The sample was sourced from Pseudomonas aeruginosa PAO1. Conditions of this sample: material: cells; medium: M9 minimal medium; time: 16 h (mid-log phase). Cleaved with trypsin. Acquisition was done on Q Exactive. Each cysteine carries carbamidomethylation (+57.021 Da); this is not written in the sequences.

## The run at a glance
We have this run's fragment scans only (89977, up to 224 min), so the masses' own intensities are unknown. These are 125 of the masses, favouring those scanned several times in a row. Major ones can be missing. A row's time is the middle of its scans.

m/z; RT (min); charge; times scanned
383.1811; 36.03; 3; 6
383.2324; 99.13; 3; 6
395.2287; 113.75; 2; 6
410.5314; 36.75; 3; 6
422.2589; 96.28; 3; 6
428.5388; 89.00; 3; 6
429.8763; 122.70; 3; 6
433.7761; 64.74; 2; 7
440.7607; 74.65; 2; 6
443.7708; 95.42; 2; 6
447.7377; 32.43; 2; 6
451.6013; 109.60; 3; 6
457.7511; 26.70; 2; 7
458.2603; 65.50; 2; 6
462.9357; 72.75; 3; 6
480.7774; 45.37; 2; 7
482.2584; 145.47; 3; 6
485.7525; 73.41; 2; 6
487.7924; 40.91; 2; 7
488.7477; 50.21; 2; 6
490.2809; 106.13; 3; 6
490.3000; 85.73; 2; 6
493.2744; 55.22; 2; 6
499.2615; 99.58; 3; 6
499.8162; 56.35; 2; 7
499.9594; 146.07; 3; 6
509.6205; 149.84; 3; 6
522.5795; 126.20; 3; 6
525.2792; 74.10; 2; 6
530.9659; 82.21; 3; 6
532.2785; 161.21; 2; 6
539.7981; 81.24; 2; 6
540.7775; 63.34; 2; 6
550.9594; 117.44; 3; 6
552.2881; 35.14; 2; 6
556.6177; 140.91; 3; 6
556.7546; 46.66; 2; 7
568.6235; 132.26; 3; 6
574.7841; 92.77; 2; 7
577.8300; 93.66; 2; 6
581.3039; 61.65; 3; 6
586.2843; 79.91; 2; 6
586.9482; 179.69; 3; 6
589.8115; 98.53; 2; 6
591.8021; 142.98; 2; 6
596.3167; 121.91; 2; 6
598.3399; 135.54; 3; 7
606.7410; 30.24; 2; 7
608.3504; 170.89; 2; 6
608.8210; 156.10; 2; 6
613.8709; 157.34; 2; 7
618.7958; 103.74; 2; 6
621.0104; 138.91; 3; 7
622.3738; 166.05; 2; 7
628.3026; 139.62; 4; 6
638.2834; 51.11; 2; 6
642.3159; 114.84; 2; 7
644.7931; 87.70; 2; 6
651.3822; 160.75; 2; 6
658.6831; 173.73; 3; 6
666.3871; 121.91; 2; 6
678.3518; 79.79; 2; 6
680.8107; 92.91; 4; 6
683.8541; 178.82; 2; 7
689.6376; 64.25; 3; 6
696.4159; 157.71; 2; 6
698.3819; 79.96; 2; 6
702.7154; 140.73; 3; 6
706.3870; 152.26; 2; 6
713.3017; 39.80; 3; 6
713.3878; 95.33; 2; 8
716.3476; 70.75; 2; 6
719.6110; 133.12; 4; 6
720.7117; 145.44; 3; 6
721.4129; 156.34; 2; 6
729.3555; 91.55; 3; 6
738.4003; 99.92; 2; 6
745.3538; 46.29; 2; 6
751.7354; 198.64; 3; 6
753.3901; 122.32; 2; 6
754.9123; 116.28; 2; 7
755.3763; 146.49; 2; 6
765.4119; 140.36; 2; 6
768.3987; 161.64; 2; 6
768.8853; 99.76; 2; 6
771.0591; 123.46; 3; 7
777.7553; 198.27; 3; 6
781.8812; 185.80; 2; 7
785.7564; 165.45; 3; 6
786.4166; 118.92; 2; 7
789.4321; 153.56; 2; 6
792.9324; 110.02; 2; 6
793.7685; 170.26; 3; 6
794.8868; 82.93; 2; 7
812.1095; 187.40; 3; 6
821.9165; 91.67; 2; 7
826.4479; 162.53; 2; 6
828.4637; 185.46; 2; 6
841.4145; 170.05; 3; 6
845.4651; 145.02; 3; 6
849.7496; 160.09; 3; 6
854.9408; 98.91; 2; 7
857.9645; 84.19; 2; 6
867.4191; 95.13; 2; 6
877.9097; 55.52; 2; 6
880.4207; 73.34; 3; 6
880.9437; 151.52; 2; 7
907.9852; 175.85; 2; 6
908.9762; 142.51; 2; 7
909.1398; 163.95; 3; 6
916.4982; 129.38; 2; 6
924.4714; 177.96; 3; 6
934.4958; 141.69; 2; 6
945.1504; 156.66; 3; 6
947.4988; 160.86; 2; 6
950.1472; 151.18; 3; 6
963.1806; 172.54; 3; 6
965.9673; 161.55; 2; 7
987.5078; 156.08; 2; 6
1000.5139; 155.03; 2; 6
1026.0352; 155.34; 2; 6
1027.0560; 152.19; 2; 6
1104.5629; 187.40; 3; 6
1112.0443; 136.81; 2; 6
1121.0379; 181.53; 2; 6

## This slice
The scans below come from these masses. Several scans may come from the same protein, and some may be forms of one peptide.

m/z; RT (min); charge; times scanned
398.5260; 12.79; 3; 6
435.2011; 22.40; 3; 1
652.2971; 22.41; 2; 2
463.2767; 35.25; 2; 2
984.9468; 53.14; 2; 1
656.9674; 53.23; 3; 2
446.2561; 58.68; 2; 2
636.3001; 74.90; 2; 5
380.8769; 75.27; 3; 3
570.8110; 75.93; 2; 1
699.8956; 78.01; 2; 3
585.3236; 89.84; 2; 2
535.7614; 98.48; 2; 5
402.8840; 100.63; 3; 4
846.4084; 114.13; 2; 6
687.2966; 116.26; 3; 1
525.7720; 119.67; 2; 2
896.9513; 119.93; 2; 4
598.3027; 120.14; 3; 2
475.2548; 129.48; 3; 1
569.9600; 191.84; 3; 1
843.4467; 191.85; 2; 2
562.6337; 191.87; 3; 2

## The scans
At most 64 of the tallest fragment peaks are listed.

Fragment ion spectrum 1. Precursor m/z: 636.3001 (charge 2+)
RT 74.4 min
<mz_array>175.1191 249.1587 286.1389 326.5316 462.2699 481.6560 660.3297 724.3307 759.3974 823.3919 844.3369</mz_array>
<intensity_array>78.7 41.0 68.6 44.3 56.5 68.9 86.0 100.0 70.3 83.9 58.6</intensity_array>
Peak assignments: {"175.1191": "y1", "286.1389": "b3", "462.2699": "y4", "660.3297": "y6-CH4SO", "724.3307": "y6", "759.3974": "y7-CH4SO", "823.3919": "y7"}
Putative peptide: GDLYVDM[Oxidation]TSVR [confident, 99%]
Source protein: Lysine--tRNA ligase (lysS, Q9HXU0)

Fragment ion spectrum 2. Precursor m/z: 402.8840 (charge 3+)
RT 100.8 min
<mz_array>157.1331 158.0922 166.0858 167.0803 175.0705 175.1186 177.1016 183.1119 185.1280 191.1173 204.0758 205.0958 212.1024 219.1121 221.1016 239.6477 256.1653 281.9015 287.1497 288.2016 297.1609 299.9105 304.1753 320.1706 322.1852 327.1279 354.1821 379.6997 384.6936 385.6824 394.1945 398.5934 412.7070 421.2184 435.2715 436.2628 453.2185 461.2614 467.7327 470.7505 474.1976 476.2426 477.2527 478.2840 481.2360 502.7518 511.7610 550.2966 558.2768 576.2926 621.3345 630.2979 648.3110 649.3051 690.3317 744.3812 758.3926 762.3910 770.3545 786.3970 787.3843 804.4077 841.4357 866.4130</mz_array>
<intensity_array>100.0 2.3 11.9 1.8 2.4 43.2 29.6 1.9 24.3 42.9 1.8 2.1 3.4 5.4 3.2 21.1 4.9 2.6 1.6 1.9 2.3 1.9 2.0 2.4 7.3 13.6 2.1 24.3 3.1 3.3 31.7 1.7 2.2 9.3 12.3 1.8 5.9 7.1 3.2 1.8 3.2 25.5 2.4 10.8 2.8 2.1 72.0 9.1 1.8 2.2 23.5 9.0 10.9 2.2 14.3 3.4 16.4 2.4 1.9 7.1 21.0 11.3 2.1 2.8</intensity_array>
Peak assignments: {"157.1331": "a2", "158.0922": "y1-NH3", "175.1186": "y1", "185.1280": "b2", "191.1173": "internal-AF-CO", "212.1024": "internal-PN", "219.1121": "internal-AF", "239.6477": "y3^2+", "256.1653": "b3", "297.1609": "y4^2+", "304.1753": "internal-FR", "327.1279": "internal-PND", "354.1821": "y5^2+", "394.1945": "y6-NH3^2+", "461.2614": "y3-NH3", "467.7327": "y7-NH3^2+", "474.1976": "internal-FPND", "476.2426": "y7^2+", "478.2840": "y3", "502.7518": "y8-H2O^2+", "511.7610": "y8^2+", "576.2926": "y4-NH3", "630.2979": "internal-PNDFR", "690.3317": "y5-NH3", "786.3970": "y6-H2O", "787.3843": "y6-NH3", "804.4077": "y6"}
Putative peptide: AIAFPNDFRR [confident, 99%]
Source protein: Lysine--tRNA ligase (lysS, Q9HXU0)
Likely co-fragmented peptide: GFVM[Oxidation]HADFLR (3+), giving b2 205.0958, y2 288.2016, y3 435.2715, y4 550.2966, y5 621.3345, y6 758.3926

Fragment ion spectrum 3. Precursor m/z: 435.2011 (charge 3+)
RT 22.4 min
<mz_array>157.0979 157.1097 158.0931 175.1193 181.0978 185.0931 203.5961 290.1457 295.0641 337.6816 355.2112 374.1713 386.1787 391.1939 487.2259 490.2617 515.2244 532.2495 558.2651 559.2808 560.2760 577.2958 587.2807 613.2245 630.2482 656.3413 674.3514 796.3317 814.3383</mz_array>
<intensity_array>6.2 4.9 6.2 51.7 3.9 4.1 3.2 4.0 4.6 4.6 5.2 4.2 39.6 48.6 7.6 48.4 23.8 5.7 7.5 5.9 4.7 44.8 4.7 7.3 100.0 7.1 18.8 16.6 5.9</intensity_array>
Peak assignments: {"157.0979": "internal-PS-CO", "157.1097": "y1-H2O", "158.0931": "y1-NH3", "175.1193": "y1", "185.0931": "internal-PS", "290.1457": "y2", "337.6816": "y6^2+", "374.1713": "y3-NH3", "386.1787": "b3", "391.1939": "y3", "487.2259": "a4", "490.2617": "y4", "515.2244": "b4", "559.2808": "y5-H2O", "560.2760": "y5-NH3", "577.2958": "y5", "613.2245": "b5-NH3", "630.2482": "b5", "656.3413": "y6-H2O", "674.3514": "y6", "796.3317": "b7-H2O", "814.3383": "b7"}
Putative peptide: RNDEDPSVTDR [confident, 99%]
Source protein: Lysine--tRNA ligase (lysS, Q9HXU0)

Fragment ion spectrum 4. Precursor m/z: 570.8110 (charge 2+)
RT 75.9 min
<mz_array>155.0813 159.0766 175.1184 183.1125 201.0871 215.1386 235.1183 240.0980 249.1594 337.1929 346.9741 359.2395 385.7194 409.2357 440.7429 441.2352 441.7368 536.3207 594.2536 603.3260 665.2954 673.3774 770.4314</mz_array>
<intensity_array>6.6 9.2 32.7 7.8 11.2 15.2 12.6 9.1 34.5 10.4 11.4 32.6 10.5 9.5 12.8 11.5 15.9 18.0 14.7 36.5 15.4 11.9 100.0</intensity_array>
Peak assignments: {"175.1184": "y1", "215.1386": "a2", "235.1183": "internal-PH", "337.1929": "y5^2+", "385.7194": "y6^2+", "440.7429": "y7-H2O^2+", "441.2352": "y7-NH3^2+", "536.3207": "y4", "673.3774": "y5", "770.4314": "y6"}
Putative peptide: LEQPHFITR [confident, 99%]
Source protein: Lysine--tRNA ligase (lysS, Q9HXU0)

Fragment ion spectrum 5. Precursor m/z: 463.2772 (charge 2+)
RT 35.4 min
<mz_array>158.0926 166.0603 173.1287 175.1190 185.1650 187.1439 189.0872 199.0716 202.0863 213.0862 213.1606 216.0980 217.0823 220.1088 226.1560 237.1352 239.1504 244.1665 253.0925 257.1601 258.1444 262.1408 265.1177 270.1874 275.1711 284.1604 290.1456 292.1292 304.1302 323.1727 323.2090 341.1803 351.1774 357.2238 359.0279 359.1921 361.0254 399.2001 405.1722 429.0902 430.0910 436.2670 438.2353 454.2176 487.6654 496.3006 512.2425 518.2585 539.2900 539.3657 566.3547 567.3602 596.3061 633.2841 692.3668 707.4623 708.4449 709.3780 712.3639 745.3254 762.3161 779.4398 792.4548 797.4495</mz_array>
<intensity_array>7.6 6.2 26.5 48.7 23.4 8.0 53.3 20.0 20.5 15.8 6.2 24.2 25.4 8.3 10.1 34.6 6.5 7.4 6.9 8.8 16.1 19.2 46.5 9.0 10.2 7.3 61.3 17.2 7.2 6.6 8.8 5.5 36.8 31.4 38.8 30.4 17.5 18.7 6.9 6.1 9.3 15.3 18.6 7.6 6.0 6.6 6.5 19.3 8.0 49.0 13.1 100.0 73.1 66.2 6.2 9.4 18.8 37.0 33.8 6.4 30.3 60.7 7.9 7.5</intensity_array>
Peak assignments: {"173.1287": "a2", "262.1408": "y2", "341.1803": "y3-H2O", "357.2238": "b3", "359.1921": "y3", "436.2670": "b4-H2O", "539.3657": "a5", "567.3602": "b5", "779.4398": "b7"}
Putative peptide: SLRPLPDK [probable, 95%]
Source protein: Lysine--tRNA ligase (lysS, Q9HXU0)

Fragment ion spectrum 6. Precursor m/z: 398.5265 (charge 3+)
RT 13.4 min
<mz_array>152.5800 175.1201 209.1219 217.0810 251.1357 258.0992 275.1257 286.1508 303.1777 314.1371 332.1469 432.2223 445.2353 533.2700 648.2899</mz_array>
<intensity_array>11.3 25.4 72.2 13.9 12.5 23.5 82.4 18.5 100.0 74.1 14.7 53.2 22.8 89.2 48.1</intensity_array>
Peak assignments: {"175.1201": "y1", "217.0810": "internal-TD", "275.1257": "b2", "286.1508": "y2-NH3", "303.1777": "y2", "314.1371": "b3-H2O", "332.1469": "b3", "432.2223": "y3", "445.2353": "b4", "533.2700": "y4", "648.2899": "y5"}
Putative peptide: HHGLTDTEQR [confident, 99%]
Source protein: Lysine--tRNA ligase (lysS, Q9HXU0)

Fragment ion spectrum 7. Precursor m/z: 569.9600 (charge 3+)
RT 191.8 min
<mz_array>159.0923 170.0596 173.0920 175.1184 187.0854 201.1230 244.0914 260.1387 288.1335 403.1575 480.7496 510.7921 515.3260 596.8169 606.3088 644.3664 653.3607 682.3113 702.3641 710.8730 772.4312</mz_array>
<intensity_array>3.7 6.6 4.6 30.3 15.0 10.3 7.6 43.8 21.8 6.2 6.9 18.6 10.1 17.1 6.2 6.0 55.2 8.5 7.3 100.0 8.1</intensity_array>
Peak assignments: {"159.0923": "W immonium", "175.1184": "y1", "260.1387": "a2", "288.1335": "b2", "403.1575": "b3", "515.3260": "y5", "596.8169": "y12^2+", "644.3664": "y6", "653.3607": "y13^2+", "702.3641": "y14-NH3^2+", "710.8730": "y14^2+", "772.4312": "y8"}
Putative peptide: TWDLGDIIGAEGVLAR with a sodium ion in place of a proton (+21.982 Da) (unlocalised) [possible, 40%]
Source protein: Lysine--tRNA ligase (lysS, Q9HXU0), if the peptide is right

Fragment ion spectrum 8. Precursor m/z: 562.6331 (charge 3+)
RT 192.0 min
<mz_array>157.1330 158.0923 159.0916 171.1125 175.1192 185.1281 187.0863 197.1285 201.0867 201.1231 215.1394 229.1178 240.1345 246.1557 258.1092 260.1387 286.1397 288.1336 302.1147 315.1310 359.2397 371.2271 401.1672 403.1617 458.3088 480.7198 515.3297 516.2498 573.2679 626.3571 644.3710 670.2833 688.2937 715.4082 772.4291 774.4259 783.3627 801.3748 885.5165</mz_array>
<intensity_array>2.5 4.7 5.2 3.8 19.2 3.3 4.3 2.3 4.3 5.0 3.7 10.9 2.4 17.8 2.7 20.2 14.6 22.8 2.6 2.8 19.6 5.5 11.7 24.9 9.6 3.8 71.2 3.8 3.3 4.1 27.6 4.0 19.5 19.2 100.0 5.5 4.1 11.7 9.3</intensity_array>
Peak assignments: {"157.1330": "internal-LA-CO", "158.0923": "y1-NH3", "159.0916": "W immonium", "171.1125": "internal-LG", "175.1192": "y1", "185.1281": "internal-LA", "201.0867": "internal-AE", "201.1231": "internal-DL-CO", "229.1178": "internal-DL", "246.1557": "y2", "258.1092": "internal-GAE", "260.1387": "a2", "286.1397": "internal-DLG", "288.1336": "b2", "302.1147": "internal-WD", "315.1310": "internal-GAEG", "359.2397": "y3", "401.1672": "internal-DLGD", "403.1617": "b3", "458.3088": "y4", "515.3297": "y5", "516.2498": "b4", "573.2679": "b5", "626.3571": "y6-H2O", "644.3710": "y6", "670.2833": "b6-H2O", "688.2937": "b6", "715.4082": "y7", "772.4291": "y8", "783.3627": "b7-H2O", "801.3748": "b7", "885.5165": "y9"}
Putative peptide: TWDLGDIIGAEGVLAR [confident, 99%]
Source protein: Lysine--tRNA ligase (lysS, Q9HXU0)

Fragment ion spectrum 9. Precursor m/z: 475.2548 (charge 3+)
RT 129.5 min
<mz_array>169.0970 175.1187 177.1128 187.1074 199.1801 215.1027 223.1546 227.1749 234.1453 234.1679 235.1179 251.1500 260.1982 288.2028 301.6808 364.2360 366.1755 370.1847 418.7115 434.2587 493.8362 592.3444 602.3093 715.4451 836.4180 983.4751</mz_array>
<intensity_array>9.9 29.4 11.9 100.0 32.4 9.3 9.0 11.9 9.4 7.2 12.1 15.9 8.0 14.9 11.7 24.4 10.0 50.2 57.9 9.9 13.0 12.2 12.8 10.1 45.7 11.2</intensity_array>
Peak assignments: {"187.1074": "a2", "199.1801": "internal-IL-CO", "215.1027": "b2", "227.1749": "internal-IL", "235.1179": "internal-PH", "370.1847": "y6^2+", "418.7115": "y7^2+", "602.3093": "y5", "836.4180": "y7", "983.4751": "y8"}
Putative peptide: DVILFPHMRPQA [probable, 90%]
Source protein: Lysine--tRNA ligase (lysS, Q9HXU0)

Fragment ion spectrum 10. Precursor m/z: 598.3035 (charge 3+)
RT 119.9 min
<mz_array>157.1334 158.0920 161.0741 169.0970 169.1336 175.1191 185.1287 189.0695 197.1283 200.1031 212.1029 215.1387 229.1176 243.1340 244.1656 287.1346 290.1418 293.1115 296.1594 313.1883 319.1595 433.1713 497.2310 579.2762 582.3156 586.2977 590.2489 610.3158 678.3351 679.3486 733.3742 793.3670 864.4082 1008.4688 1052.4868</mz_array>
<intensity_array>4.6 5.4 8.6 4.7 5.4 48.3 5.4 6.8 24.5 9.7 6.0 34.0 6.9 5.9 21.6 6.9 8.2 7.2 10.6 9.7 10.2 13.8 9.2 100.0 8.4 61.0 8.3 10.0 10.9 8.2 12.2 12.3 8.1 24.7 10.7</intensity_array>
Peak assignments: {"215.1387": "a2", "243.1340": "b2", "287.1346": "internal-AQS", "290.1418": "y5^2+", "296.1594": "b3-H2O", "313.1883": "internal-LAQ", "319.1595": "y3", "433.1713": "internal-PYGD", "579.2762": "y5", "610.3158": "b6-H2O", "678.3351": "y6", "793.3670": "y7", "1052.4868": "y10"}
Putative peptide: ELAQSVLGTTDVPYGDK [probable, 90%]
Source protein: Lysine--tRNA ligase (lysS, Q9HXU0)

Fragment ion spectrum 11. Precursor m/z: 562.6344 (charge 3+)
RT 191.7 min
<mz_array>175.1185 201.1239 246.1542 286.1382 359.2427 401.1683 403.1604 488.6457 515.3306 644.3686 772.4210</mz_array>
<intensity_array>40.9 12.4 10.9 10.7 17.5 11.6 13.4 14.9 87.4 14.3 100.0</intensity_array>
The same precursor as scan 8 and at about the same time. Shared peaks include that scan's b3, y1, y2, y3, y5, y6 and y8.
Peak assignments: {"175.1185": "y1", "246.1542": "y2", "286.1382": "internal-DLG", "359.2427": "y3", "401.1683": "internal-DLGD", "403.1604": "b3", "515.3306": "y5", "644.3686": "y6", "772.4210": "y8"}
Putative peptide: TWDLGDIIGAEGVLAR [probable, 90%]
Source protein: Lysine--tRNA ligase (lysS, Q9HXU0)

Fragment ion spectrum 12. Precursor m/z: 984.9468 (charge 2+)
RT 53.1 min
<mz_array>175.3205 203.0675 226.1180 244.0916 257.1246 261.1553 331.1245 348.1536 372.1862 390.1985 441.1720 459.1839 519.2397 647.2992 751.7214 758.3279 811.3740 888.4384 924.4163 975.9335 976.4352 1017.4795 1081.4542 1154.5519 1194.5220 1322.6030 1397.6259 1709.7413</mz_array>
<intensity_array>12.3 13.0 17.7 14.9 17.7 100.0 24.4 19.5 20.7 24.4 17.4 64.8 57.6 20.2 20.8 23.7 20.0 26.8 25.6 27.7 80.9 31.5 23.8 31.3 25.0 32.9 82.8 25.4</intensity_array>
Peak assignments: {"203.0675": "b2", "244.0916": "internal-DQ", "257.1246": "internal-QQ", "261.1553": "y2", "331.1245": "b3", "372.1862": "y3-H2O", "390.1985": "y3", "441.1720": "b4-H2O", "459.1839": "b4", "519.2397": "y4", "647.2992": "y5", "758.3279": "y6-NH3", "811.3740": "y13-NH3^2+", "888.4384": "y7", "975.9335": "precursor-H2O^2+", "976.4352": "precursor-NH3^2+", "1017.4795": "y8", "1081.4542": "b9", "1154.5519": "y9", "1322.6030": "b11", "1397.6259": "y11"}
Putative peptide: SDQQLDQHELQQEENK [confident, 99%]
Source protein: Lysine--tRNA ligase (lysS, Q9HXU0)

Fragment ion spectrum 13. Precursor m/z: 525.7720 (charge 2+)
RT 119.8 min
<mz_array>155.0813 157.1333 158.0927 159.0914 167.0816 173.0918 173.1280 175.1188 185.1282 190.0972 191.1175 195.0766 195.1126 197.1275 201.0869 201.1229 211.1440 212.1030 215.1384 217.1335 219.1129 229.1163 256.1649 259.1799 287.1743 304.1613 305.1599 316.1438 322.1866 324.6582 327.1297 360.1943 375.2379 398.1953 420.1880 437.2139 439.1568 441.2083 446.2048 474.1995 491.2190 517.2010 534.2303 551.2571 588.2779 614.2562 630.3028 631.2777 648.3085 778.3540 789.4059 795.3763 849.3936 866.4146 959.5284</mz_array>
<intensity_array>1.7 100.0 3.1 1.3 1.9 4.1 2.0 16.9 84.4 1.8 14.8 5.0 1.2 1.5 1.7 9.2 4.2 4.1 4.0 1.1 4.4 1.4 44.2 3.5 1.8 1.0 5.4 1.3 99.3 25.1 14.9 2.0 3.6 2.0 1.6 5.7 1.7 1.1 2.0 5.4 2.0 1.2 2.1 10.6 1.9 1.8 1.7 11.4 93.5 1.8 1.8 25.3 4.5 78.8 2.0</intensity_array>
Against scan 2, this peptide measures about 156.10 Da lighter. Shared peaks include scan 2's b2, b3 and y1. Moved by the same mass, divided by the ion's charge: that scan's y3 to 322.1866 (y2 here), y6 to 648.3085 (y5 here), y7^2+ to 398.1953 (y6^2+ here).
Peak assignments: {"157.1333": "a2", "158.0927": "y1-NH3", "175.1188": "y1", "185.1282": "b2", "191.1175": "internal-AF-CO", "212.1030": "internal-PN", "219.1129": "internal-AF", "256.1649": "b3", "305.1599": "y2-NH3", "316.1438": "y5-NH3^2+", "322.1866": "y2", "324.6582": "y5^2+", "327.1297": "internal-PND", "398.1953": "y6^2+", "420.1880": "y3-NH3", "437.2139": "y3", "474.1995": "internal-FPND", "534.2303": "y4-NH3", "551.2571": "y4", "630.3028": "y5-H2O", "631.2777": "y5-NH3", "648.3085": "y5", "778.3540": "y6-NH3", "795.3763": "y6", "849.3936": "y7-NH3", "866.4146": "y7"}
Putative peptide: AIAFPNDFR [confident, 99%]
Source protein: Lysine--tRNA ligase (lysS, Q9HXU0)

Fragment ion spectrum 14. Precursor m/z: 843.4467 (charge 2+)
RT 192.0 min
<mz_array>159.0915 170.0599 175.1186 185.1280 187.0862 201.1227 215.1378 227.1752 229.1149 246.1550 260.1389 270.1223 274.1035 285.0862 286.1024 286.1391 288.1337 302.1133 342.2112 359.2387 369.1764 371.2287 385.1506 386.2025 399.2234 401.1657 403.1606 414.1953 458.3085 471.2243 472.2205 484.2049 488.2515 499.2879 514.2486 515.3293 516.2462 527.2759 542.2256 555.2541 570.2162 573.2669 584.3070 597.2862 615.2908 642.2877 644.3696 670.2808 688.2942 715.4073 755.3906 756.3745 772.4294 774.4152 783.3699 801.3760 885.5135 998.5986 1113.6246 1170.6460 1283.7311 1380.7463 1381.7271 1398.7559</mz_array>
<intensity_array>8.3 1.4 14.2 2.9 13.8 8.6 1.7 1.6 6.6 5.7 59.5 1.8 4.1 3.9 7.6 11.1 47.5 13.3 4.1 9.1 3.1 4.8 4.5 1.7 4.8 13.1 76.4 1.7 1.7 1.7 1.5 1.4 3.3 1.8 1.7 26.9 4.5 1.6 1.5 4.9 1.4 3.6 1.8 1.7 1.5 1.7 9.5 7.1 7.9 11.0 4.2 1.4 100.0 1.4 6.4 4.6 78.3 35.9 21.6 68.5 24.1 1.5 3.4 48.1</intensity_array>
Same neutral mass as scan 8, at another charge and at about the same time. The peaks in common include scan 8's y2, y3, y4, y5, y6, y7, y8 and y9.
Peak assignments: {"159.0915": "W immonium", "175.1186": "y1", "185.1280": "internal-LA", "227.1752": "internal-II", "246.1550": "y2", "260.1389": "a2", "270.1223": "b2-H2O", "286.1391": "internal-DLG", "288.1337": "b2", "302.1133": "internal-WD", "342.2112": "y3-NH3", "359.2387": "y3", "385.1506": "b3-H2O", "399.2234": "internal-LGDI", "401.1657": "internal-DLGD", "403.1606": "b3", "458.3085": "y4", "472.2205": "internal-WDLG", "488.2515": "a4", "515.3293": "y5", "516.2462": "b4", "555.2541": "b5-H2O", "573.2669": "b5", "644.3696": "y6", "670.2808": "b6-H2O", "688.2942": "b6", "715.4073": "y7", "772.4294": "y8", "783.3699": "b7-H2O", "801.3760": "b7", "885.5135": "y9", "998.5986": "y10", "1113.6246": "y11", "1170.6460": "y12", "1283.7311": "y13", "1380.7463": "y14-H2O", "1381.7271": "y14-NH3", "1398.7559": "y14"}
Putative peptide: TWDLGDIIGAEGVLAR [confident, 99%]
Source protein: Lysine--tRNA ligase (lysS, Q9HXU0)

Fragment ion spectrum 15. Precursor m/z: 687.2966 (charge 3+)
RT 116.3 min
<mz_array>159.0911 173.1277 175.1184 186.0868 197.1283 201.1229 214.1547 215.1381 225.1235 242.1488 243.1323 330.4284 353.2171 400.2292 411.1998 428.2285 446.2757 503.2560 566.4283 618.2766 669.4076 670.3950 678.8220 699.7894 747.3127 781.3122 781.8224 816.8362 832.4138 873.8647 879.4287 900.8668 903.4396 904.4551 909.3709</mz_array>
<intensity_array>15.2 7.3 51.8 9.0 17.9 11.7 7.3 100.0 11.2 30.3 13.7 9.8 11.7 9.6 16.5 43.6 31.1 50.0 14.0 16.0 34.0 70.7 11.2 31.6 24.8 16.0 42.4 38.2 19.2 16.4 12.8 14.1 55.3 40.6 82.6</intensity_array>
Peak assignments: {"175.1184": "y1", "186.0868": "internal-AN", "215.1381": "a2", "225.1235": "b2-H2O", "243.1323": "b2", "503.2560": "y4", "618.2766": "y5", "699.7894": "y12^2+", "747.3127": "y6", "781.3122": "y13^2+", "816.8362": "y14^2+", "873.8647": "y15^2+", "900.8668": "y16-NH3^2+", "909.3709": "y16^2+"}
Putative peptide: EIANAYSELNDAEDQAER, carrying a sodium ion in place of a proton (+21.982 Da) at an undetermined site [probable, 90%]
Source protein: Lysine--tRNA ligase (lysS, Q9HXU0)

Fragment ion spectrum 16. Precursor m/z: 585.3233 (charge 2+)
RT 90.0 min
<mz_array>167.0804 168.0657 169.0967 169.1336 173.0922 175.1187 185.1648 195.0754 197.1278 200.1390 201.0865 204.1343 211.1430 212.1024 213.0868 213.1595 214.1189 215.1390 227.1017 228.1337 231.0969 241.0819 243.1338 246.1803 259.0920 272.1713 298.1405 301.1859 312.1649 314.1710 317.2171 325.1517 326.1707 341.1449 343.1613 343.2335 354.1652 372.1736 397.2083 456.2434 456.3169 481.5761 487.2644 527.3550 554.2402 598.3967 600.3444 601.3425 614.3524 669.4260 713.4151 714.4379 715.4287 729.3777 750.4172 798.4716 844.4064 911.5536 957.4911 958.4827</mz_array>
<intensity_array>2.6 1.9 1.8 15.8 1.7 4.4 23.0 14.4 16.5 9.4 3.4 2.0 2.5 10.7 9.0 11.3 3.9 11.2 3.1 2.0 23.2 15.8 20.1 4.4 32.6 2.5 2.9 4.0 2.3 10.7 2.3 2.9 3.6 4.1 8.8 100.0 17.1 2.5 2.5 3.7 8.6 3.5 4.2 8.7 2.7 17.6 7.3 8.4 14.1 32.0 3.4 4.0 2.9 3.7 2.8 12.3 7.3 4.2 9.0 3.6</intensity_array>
Peak assignments: {"169.1336": "internal-PV-CO", "173.0922": "internal-EA-CO", "197.1278": "internal-PV", "201.0865": "internal-EA", "211.1430": "internal-IP", "214.1189": "internal-AAA", "215.1390": "internal-EL-CO", "231.0969": "a2", "241.0819": "b2-H2O", "243.1338": "internal-EL", "246.1803": "y2", "259.0920": "b2", "314.1710": "internal-LEA", "343.1613": "internal-EAAA", "343.2335": "y3", "354.1652": "b3-H2O", "372.1736": "b3", "456.3169": "y4", "527.3550": "y5", "554.2402": "b5-H2O", "598.3967": "y6", "669.4260": "y7", "798.4716": "y8", "911.5536": "y9"}
Putative peptide: EELEAAAIPVK [confident, 99%]
Source protein: Lysine--tRNA ligase (lysS, Q9HXU0)

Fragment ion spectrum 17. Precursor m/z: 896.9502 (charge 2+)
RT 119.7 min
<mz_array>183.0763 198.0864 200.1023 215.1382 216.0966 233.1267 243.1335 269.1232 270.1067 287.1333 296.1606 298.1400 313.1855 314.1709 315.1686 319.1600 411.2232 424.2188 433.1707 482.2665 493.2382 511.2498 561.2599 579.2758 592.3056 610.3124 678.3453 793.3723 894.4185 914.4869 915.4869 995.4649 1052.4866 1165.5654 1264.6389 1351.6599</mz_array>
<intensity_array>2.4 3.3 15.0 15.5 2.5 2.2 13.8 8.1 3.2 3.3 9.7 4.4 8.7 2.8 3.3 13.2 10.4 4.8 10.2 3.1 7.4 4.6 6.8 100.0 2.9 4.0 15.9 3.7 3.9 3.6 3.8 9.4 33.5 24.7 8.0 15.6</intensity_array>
Same neutral mass as scan 10, in a different charge state and at about the same time. Recurring here: scan 10's b2, y3, y5, y6, y7 and y10.
Peak assignments: {"198.0864": "internal-QS-H2O", "200.1023": "internal-AQ", "215.1382": "a2", "216.0966": "internal-QS", "243.1335": "b2", "269.1232": "internal-AQS-H2O", "287.1333": "internal-AQS", "296.1606": "b3-H2O", "313.1855": "internal-LAQ", "314.1709": "b3", "319.1600": "y3", "424.2188": "b4-H2O", "433.1707": "internal-PYGD", "511.2498": "b5-H2O", "561.2599": "y5-H2O", "579.2758": "y5", "610.3124": "b6-H2O", "678.3453": "y6", "793.3723": "y7", "894.4185": "y8", "995.4649": "y9", "1052.4866": "y10", "1165.5654": "y11", "1264.6389": "y12", "1351.6599": "y13"}
Putative peptide: ELAQSVLGTTDVPYGDK [confident, 99%]
Source protein: Lysine--tRNA ligase (lysS, Q9HXU0)

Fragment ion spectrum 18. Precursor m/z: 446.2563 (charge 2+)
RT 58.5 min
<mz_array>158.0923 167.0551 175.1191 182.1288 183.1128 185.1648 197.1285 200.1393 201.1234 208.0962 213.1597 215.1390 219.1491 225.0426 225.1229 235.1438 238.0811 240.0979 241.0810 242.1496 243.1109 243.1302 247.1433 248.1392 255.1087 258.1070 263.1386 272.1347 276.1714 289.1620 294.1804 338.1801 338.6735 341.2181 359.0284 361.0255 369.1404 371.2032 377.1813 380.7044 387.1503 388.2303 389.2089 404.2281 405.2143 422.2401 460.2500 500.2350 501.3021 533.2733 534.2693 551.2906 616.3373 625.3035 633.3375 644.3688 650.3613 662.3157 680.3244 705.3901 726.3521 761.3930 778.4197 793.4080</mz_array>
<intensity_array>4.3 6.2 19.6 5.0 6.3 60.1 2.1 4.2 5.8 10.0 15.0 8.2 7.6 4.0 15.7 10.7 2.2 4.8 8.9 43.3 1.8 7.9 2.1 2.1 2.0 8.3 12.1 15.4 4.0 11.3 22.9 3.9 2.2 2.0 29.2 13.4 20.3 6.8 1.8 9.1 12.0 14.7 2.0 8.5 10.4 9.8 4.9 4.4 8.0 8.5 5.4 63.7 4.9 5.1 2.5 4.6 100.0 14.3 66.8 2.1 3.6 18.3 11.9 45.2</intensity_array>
Peak assignments: {"158.0923": "y1-NH3", "175.1191": "y1", "225.1229": "b2-NH3", "242.1496": "b2", "272.1347": "y2-NH3", "289.1620": "y2", "341.2181": "b3", "371.2032": "y3-NH3", "377.1813": "internal-YVN", "388.2303": "y3", "534.2693": "y4-NH3", "551.2906": "y4", "633.3375": "y5-NH3", "650.3613": "y5", "761.3930": "y6-NH3", "778.4197": "y6"}
Putative peptide: LQVYVNR [confident, 99%]
Source protein: Lysine--tRNA ligase (lysS, Q9HXU0)

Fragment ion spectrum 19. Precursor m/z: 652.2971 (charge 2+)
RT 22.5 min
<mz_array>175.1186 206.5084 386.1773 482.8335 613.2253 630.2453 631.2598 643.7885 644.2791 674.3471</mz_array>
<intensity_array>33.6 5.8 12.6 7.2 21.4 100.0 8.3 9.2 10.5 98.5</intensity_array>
Same neutral mass as scan 3, in a different charge state and at about the same time. Recurring here: scan 3's b3, b5, y1 and y6.
Peak assignments: {"175.1186": "y1", "386.1773": "b3", "613.2253": "b5-NH3", "630.2453": "b5", "643.7885": "precursor-NH3^2+", "674.3471": "y6"}
Putative peptide: RNDEDPSVTDR [probable, 90%]
Source protein: Lysine--tRNA ligase (lysS, Q9HXU0)

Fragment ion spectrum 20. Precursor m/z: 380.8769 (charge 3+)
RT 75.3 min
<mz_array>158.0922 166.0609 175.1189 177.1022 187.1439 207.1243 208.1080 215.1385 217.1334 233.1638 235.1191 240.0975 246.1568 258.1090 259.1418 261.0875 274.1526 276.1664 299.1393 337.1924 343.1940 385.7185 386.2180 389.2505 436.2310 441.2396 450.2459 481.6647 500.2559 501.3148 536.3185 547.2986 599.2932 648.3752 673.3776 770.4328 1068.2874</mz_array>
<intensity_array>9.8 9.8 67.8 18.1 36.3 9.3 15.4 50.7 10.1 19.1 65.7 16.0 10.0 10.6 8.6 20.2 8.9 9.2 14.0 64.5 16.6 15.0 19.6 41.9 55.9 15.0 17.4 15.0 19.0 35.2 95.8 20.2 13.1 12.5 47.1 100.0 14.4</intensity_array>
The same neutral mass as scan 4, in a different charge state. Recurring here: that scan's y1, y4, y5, y5^2+, y6 and y6^2+.
Peak assignments: {"158.0922": "y1-NH3", "175.1189": "y1", "207.1243": "internal-PH-CO", "215.1385": "a2", "235.1191": "internal-PH", "240.0975": "internal-EQ-H2O", "258.1090": "internal-EQ", "259.1418": "y2-NH3", "276.1664": "y2", "337.1924": "y5^2+", "343.1940": "a3", "385.7185": "y6^2+", "389.2505": "y3", "441.2396": "y7-NH3^2+", "536.3185": "y4", "673.3776": "y5", "770.4328": "y6"}
Putative peptide: LEQPHFITR [confident, 99%]
Source protein: Lysine--tRNA ligase (lysS, Q9HXU0)

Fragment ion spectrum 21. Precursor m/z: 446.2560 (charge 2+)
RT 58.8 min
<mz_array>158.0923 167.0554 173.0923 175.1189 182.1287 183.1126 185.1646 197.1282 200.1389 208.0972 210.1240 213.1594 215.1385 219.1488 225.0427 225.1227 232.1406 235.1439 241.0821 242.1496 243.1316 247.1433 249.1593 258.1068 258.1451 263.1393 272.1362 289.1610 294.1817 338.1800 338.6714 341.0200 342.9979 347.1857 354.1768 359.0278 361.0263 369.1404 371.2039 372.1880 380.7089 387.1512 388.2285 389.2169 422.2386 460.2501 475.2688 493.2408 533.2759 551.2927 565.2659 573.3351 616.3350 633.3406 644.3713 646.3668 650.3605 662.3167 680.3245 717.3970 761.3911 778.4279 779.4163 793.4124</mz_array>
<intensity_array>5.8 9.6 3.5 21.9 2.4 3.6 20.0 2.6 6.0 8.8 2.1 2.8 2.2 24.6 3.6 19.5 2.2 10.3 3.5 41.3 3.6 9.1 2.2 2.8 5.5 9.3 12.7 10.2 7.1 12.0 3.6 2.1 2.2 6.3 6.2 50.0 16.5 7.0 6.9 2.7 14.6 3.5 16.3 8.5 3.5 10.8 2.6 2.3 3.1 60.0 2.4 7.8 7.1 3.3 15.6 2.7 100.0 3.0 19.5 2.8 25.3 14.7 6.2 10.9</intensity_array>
The same precursor as scan 18 and at about the same time. The peaks in common include that scan's b2, y1, y2, y3, y4 and y5.
Peak assignments: {"158.0923": "y1-NH3", "175.1189": "y1", "225.1227": "b2-NH3", "235.1439": "internal-VY-CO", "242.1496": "b2", "263.1393": "internal-VY", "272.1362": "y2-NH3", "289.1610": "y2", "371.2039": "y3-NH3", "388.2285": "y3", "551.2927": "y4", "633.3406": "y5-NH3", "650.3605": "y5", "717.3970": "b6", "761.3911": "y6-NH3"}
Putative peptide: LQVYVNR [confident, 99%]
Source protein: Lysine--tRNA ligase (lysS, Q9HXU0)

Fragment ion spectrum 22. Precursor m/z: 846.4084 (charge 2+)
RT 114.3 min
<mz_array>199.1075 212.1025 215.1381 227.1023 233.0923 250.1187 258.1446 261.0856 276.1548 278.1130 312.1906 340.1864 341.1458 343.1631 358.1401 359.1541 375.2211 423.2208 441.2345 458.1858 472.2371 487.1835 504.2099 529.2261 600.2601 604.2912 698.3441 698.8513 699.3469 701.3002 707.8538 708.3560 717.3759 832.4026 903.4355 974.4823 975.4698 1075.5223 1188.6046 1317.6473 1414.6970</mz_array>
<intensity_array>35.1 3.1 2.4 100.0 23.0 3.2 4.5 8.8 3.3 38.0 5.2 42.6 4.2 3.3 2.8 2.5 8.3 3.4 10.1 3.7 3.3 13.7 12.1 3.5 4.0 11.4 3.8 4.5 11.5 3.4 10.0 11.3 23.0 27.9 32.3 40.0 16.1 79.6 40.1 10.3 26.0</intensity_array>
Peak assignments: {"199.1075": "internal-PE-CO", "212.1025": "internal-NP", "215.1381": "internal-IT", "227.1023": "internal-PE", "250.1187": "a2", "258.1446": "y2-H2O", "261.0856": "b2-NH3", "276.1548": "y2", "278.1130": "b2", "340.1864": "internal-PEI", "341.1458": "internal-NPE", "358.1401": "b3-NH3", "359.1541": "internal-TAAD", "375.2211": "y3", "441.2345": "internal-PEIT", "458.1858": "internal-DLND", "472.2371": "y4-H2O", "487.1835": "b4-NH3", "504.2099": "b4", "600.2601": "b5-NH3", "604.2912": "y5", "698.8513": "y13-H2O^2+", "699.3469": "y13-NH3^2+", "707.8538": "y13^2+", "708.3560": "y13^2+ 13C", "717.3759": "y6", "832.4026": "y7", "903.4355": "y8", "974.4823": "y9", "1075.5223": "y10", "1188.6046": "y11", "1317.6473": "y12", "1414.6970": "y13"}
Putative peptide: YNPEITAADLNDVEK [confident, 99%]
Source protein: Lysine--tRNA ligase (lysS, Q9HXU0)

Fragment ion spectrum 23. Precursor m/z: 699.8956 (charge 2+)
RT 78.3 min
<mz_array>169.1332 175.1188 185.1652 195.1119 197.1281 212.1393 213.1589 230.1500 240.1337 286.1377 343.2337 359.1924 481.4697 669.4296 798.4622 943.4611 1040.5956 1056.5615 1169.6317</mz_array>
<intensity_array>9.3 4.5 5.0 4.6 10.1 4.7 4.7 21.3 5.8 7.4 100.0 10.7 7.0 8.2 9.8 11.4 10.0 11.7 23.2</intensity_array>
Compared with scan 16, the neutral mass is about 229.14 Da heavier. The peaks in common include that scan's y3, y7 and y8.
Peak assignments: {"169.1332": "internal-PV-CO", "197.1281": "internal-PV", "212.1393": "b2-H2O", "230.1500": "b2", "343.2337": "y3", "359.1924": "b3", "669.4296": "y7", "798.4622": "y8", "943.4611": "b9", "1040.5956": "y10", "1056.5615": "b10", "1169.6317": "y11"}
Putative peptide: TKEELEAAAIPVK [confident, 99%]
Source protein: Lysine--tRNA ligase (lysS, Q9HXU0)

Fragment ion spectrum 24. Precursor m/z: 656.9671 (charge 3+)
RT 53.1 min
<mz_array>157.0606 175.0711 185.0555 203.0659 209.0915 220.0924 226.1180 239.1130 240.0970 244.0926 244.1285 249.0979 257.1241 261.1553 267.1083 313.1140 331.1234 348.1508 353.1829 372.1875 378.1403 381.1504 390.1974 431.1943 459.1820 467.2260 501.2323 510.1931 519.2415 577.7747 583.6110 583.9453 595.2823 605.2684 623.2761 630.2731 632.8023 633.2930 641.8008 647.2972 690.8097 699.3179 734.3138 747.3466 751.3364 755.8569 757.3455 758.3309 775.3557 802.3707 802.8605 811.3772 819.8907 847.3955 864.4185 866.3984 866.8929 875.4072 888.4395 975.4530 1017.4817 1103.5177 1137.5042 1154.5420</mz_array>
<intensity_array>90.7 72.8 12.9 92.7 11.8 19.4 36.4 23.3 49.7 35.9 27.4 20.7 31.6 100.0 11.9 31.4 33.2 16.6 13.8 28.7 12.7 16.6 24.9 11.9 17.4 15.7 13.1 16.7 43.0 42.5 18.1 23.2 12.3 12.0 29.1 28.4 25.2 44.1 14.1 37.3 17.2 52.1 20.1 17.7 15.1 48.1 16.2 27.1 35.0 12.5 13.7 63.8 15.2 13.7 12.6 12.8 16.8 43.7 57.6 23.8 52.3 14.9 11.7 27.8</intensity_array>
The same neutral mass as scan 12, in a different charge state and at about the same time. Shared peaks include scan 12's b4, y2, y3, y4, y5, y7, y8 and y9.
Peak assignments: {"175.0711": "a2", "185.0555": "b2-H2O", "203.0659": "b2", "239.1130": "internal-HE-CO", "244.0926": "internal-DQ", "244.1285": "y2-NH3", "249.0979": "internal-HE-H2O", "257.1241": "internal-QQ", "261.1553": "y2", "267.1083": "internal-HE", "313.1140": "b3-H2O", "331.1234": "b3", "372.1875": "y3-H2O", "381.1504": "internal-DQH", "390.1974": "y3", "459.1820": "b4", "501.2323": "y4-H2O", "510.1931": "internal-DQHE", "519.2415": "y4", "577.7747": "y9^2+", "630.2731": "y5-NH3", "632.8023": "y10-H2O^2+", "633.2930": "y10-NH3^2+", "641.8008": "y10^2+", "647.2972": "y5", "690.8097": "y11-NH3^2+", "699.3179": "y11^2+", "747.3466": "y12-NH3^2+", "755.8569": "y12^2+", "757.3455": "y6-H2O", "758.3309": "y6-NH3", "775.3557": "y6", "811.3772": "y13-NH3^2+", "819.8907": "y13^2+", "875.4072": "y14-NH3^2+", "888.4395": "y7", "1017.4817": "y8", "1137.5042": "y9-NH3", "1154.5420": "y9"}
Putative peptide: SDQQLDQHELQQEENK [confident, 99%]
Source protein: Lysine--tRNA ligase (lysS, Q9HXU0)

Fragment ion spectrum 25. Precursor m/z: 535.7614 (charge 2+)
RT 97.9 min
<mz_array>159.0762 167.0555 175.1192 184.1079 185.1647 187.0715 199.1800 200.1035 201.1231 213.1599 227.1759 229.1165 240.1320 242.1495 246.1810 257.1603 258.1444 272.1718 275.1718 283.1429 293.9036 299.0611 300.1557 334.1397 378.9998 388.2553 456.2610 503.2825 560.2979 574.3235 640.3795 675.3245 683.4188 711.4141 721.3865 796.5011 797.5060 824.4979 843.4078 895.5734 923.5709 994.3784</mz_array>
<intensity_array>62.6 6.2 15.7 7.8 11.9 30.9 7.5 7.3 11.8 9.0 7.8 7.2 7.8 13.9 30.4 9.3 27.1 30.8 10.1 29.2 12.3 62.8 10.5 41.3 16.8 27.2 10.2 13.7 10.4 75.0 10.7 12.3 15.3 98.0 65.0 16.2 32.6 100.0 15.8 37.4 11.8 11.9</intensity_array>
Peak assignments: {"159.0762": "a2", "187.0715": "b2", "257.1603": "y2-H2O", "258.1444": "y2-NH3", "275.1718": "y2", "300.1557": "internal-ADL", "334.1397": "internal-FAD", "388.2553": "y3", "503.2825": "y4", "574.3235": "y5", "721.3865": "y6"}
Putative peptide: DAYFADLQK [confident, 99%]
Source protein: Lysine--tRNA ligase (lysS, Q9HXU0)
Likely co-fragmented peptide: IRDAIAALVK (2+), giving y2 246.1810, b6 640.3795, b7 711.4141, b8 824.4979, b9 923.5709

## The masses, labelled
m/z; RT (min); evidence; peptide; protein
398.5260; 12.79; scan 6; HHGLTDTEQR; lysS
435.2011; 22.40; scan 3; RNDEDPSVTDR; lysS
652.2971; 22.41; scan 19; RNDEDPSVTDR; lysS
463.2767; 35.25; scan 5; SLRPLPDK; lysS
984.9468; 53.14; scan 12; SDQQLDQHELQQEENK; lysS
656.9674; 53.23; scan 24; SDQQLDQHELQQEENK; lysS
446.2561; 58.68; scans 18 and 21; LQVYVNR; lysS
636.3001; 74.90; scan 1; GDLYVDM[Oxidation]TSVR; lysS
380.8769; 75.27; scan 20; LEQPHFITR; lysS
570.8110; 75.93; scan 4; LEQPHFITR; lysS
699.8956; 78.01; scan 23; TKEELEAAAIPVK; lysS
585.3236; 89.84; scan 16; EELEAAAIPVK; lysS
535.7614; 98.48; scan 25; DAYFADLQK; lysS
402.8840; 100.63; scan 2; AIAFPNDFRR; lysS
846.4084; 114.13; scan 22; YNPEITAADLNDVEK; lysS
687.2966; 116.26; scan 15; EIANAYSELNDAEDQAER + a sodium ion in place of a proton (+21.982 Da) (site open); lysS
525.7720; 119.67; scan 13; AIAFPNDFR; lysS
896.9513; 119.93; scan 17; ELAQSVLGTTDVPYGDK; lysS
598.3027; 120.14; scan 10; ELAQSVLGTTDVPYGDK; lysS
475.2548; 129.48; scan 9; DVILFPHMRPQA; lysS
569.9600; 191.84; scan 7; TWDLGDIIGAEGVLAR, carrying a sodium ion in place of a proton (+21.982 Da) at an undetermined site (only a guess); lysS, if the peptide is right
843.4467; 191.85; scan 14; TWDLGDIIGAEGVLAR; lysS
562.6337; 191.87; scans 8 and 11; TWDLGDIIGAEGVLAR; lysS

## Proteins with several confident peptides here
- Scans 1, 2, 3, 4, 5, 6, 8, 9, 10, 11, 12, 13, 14, 15, 16, 17, 18, 19, 20, 21, 22, 23, 24 and 25: 17 peptides of Lysine--tRNA ligase (lysS, Q9HXU0). These scans cover residues 2-17, 34-52, 58-70, 92-98, 111-126, 130-140, 145-162, 296-312, 332-346, 380-388, 399-409, 418-435 and 490-501 of its 501 residues. Scan 7 may belong here too.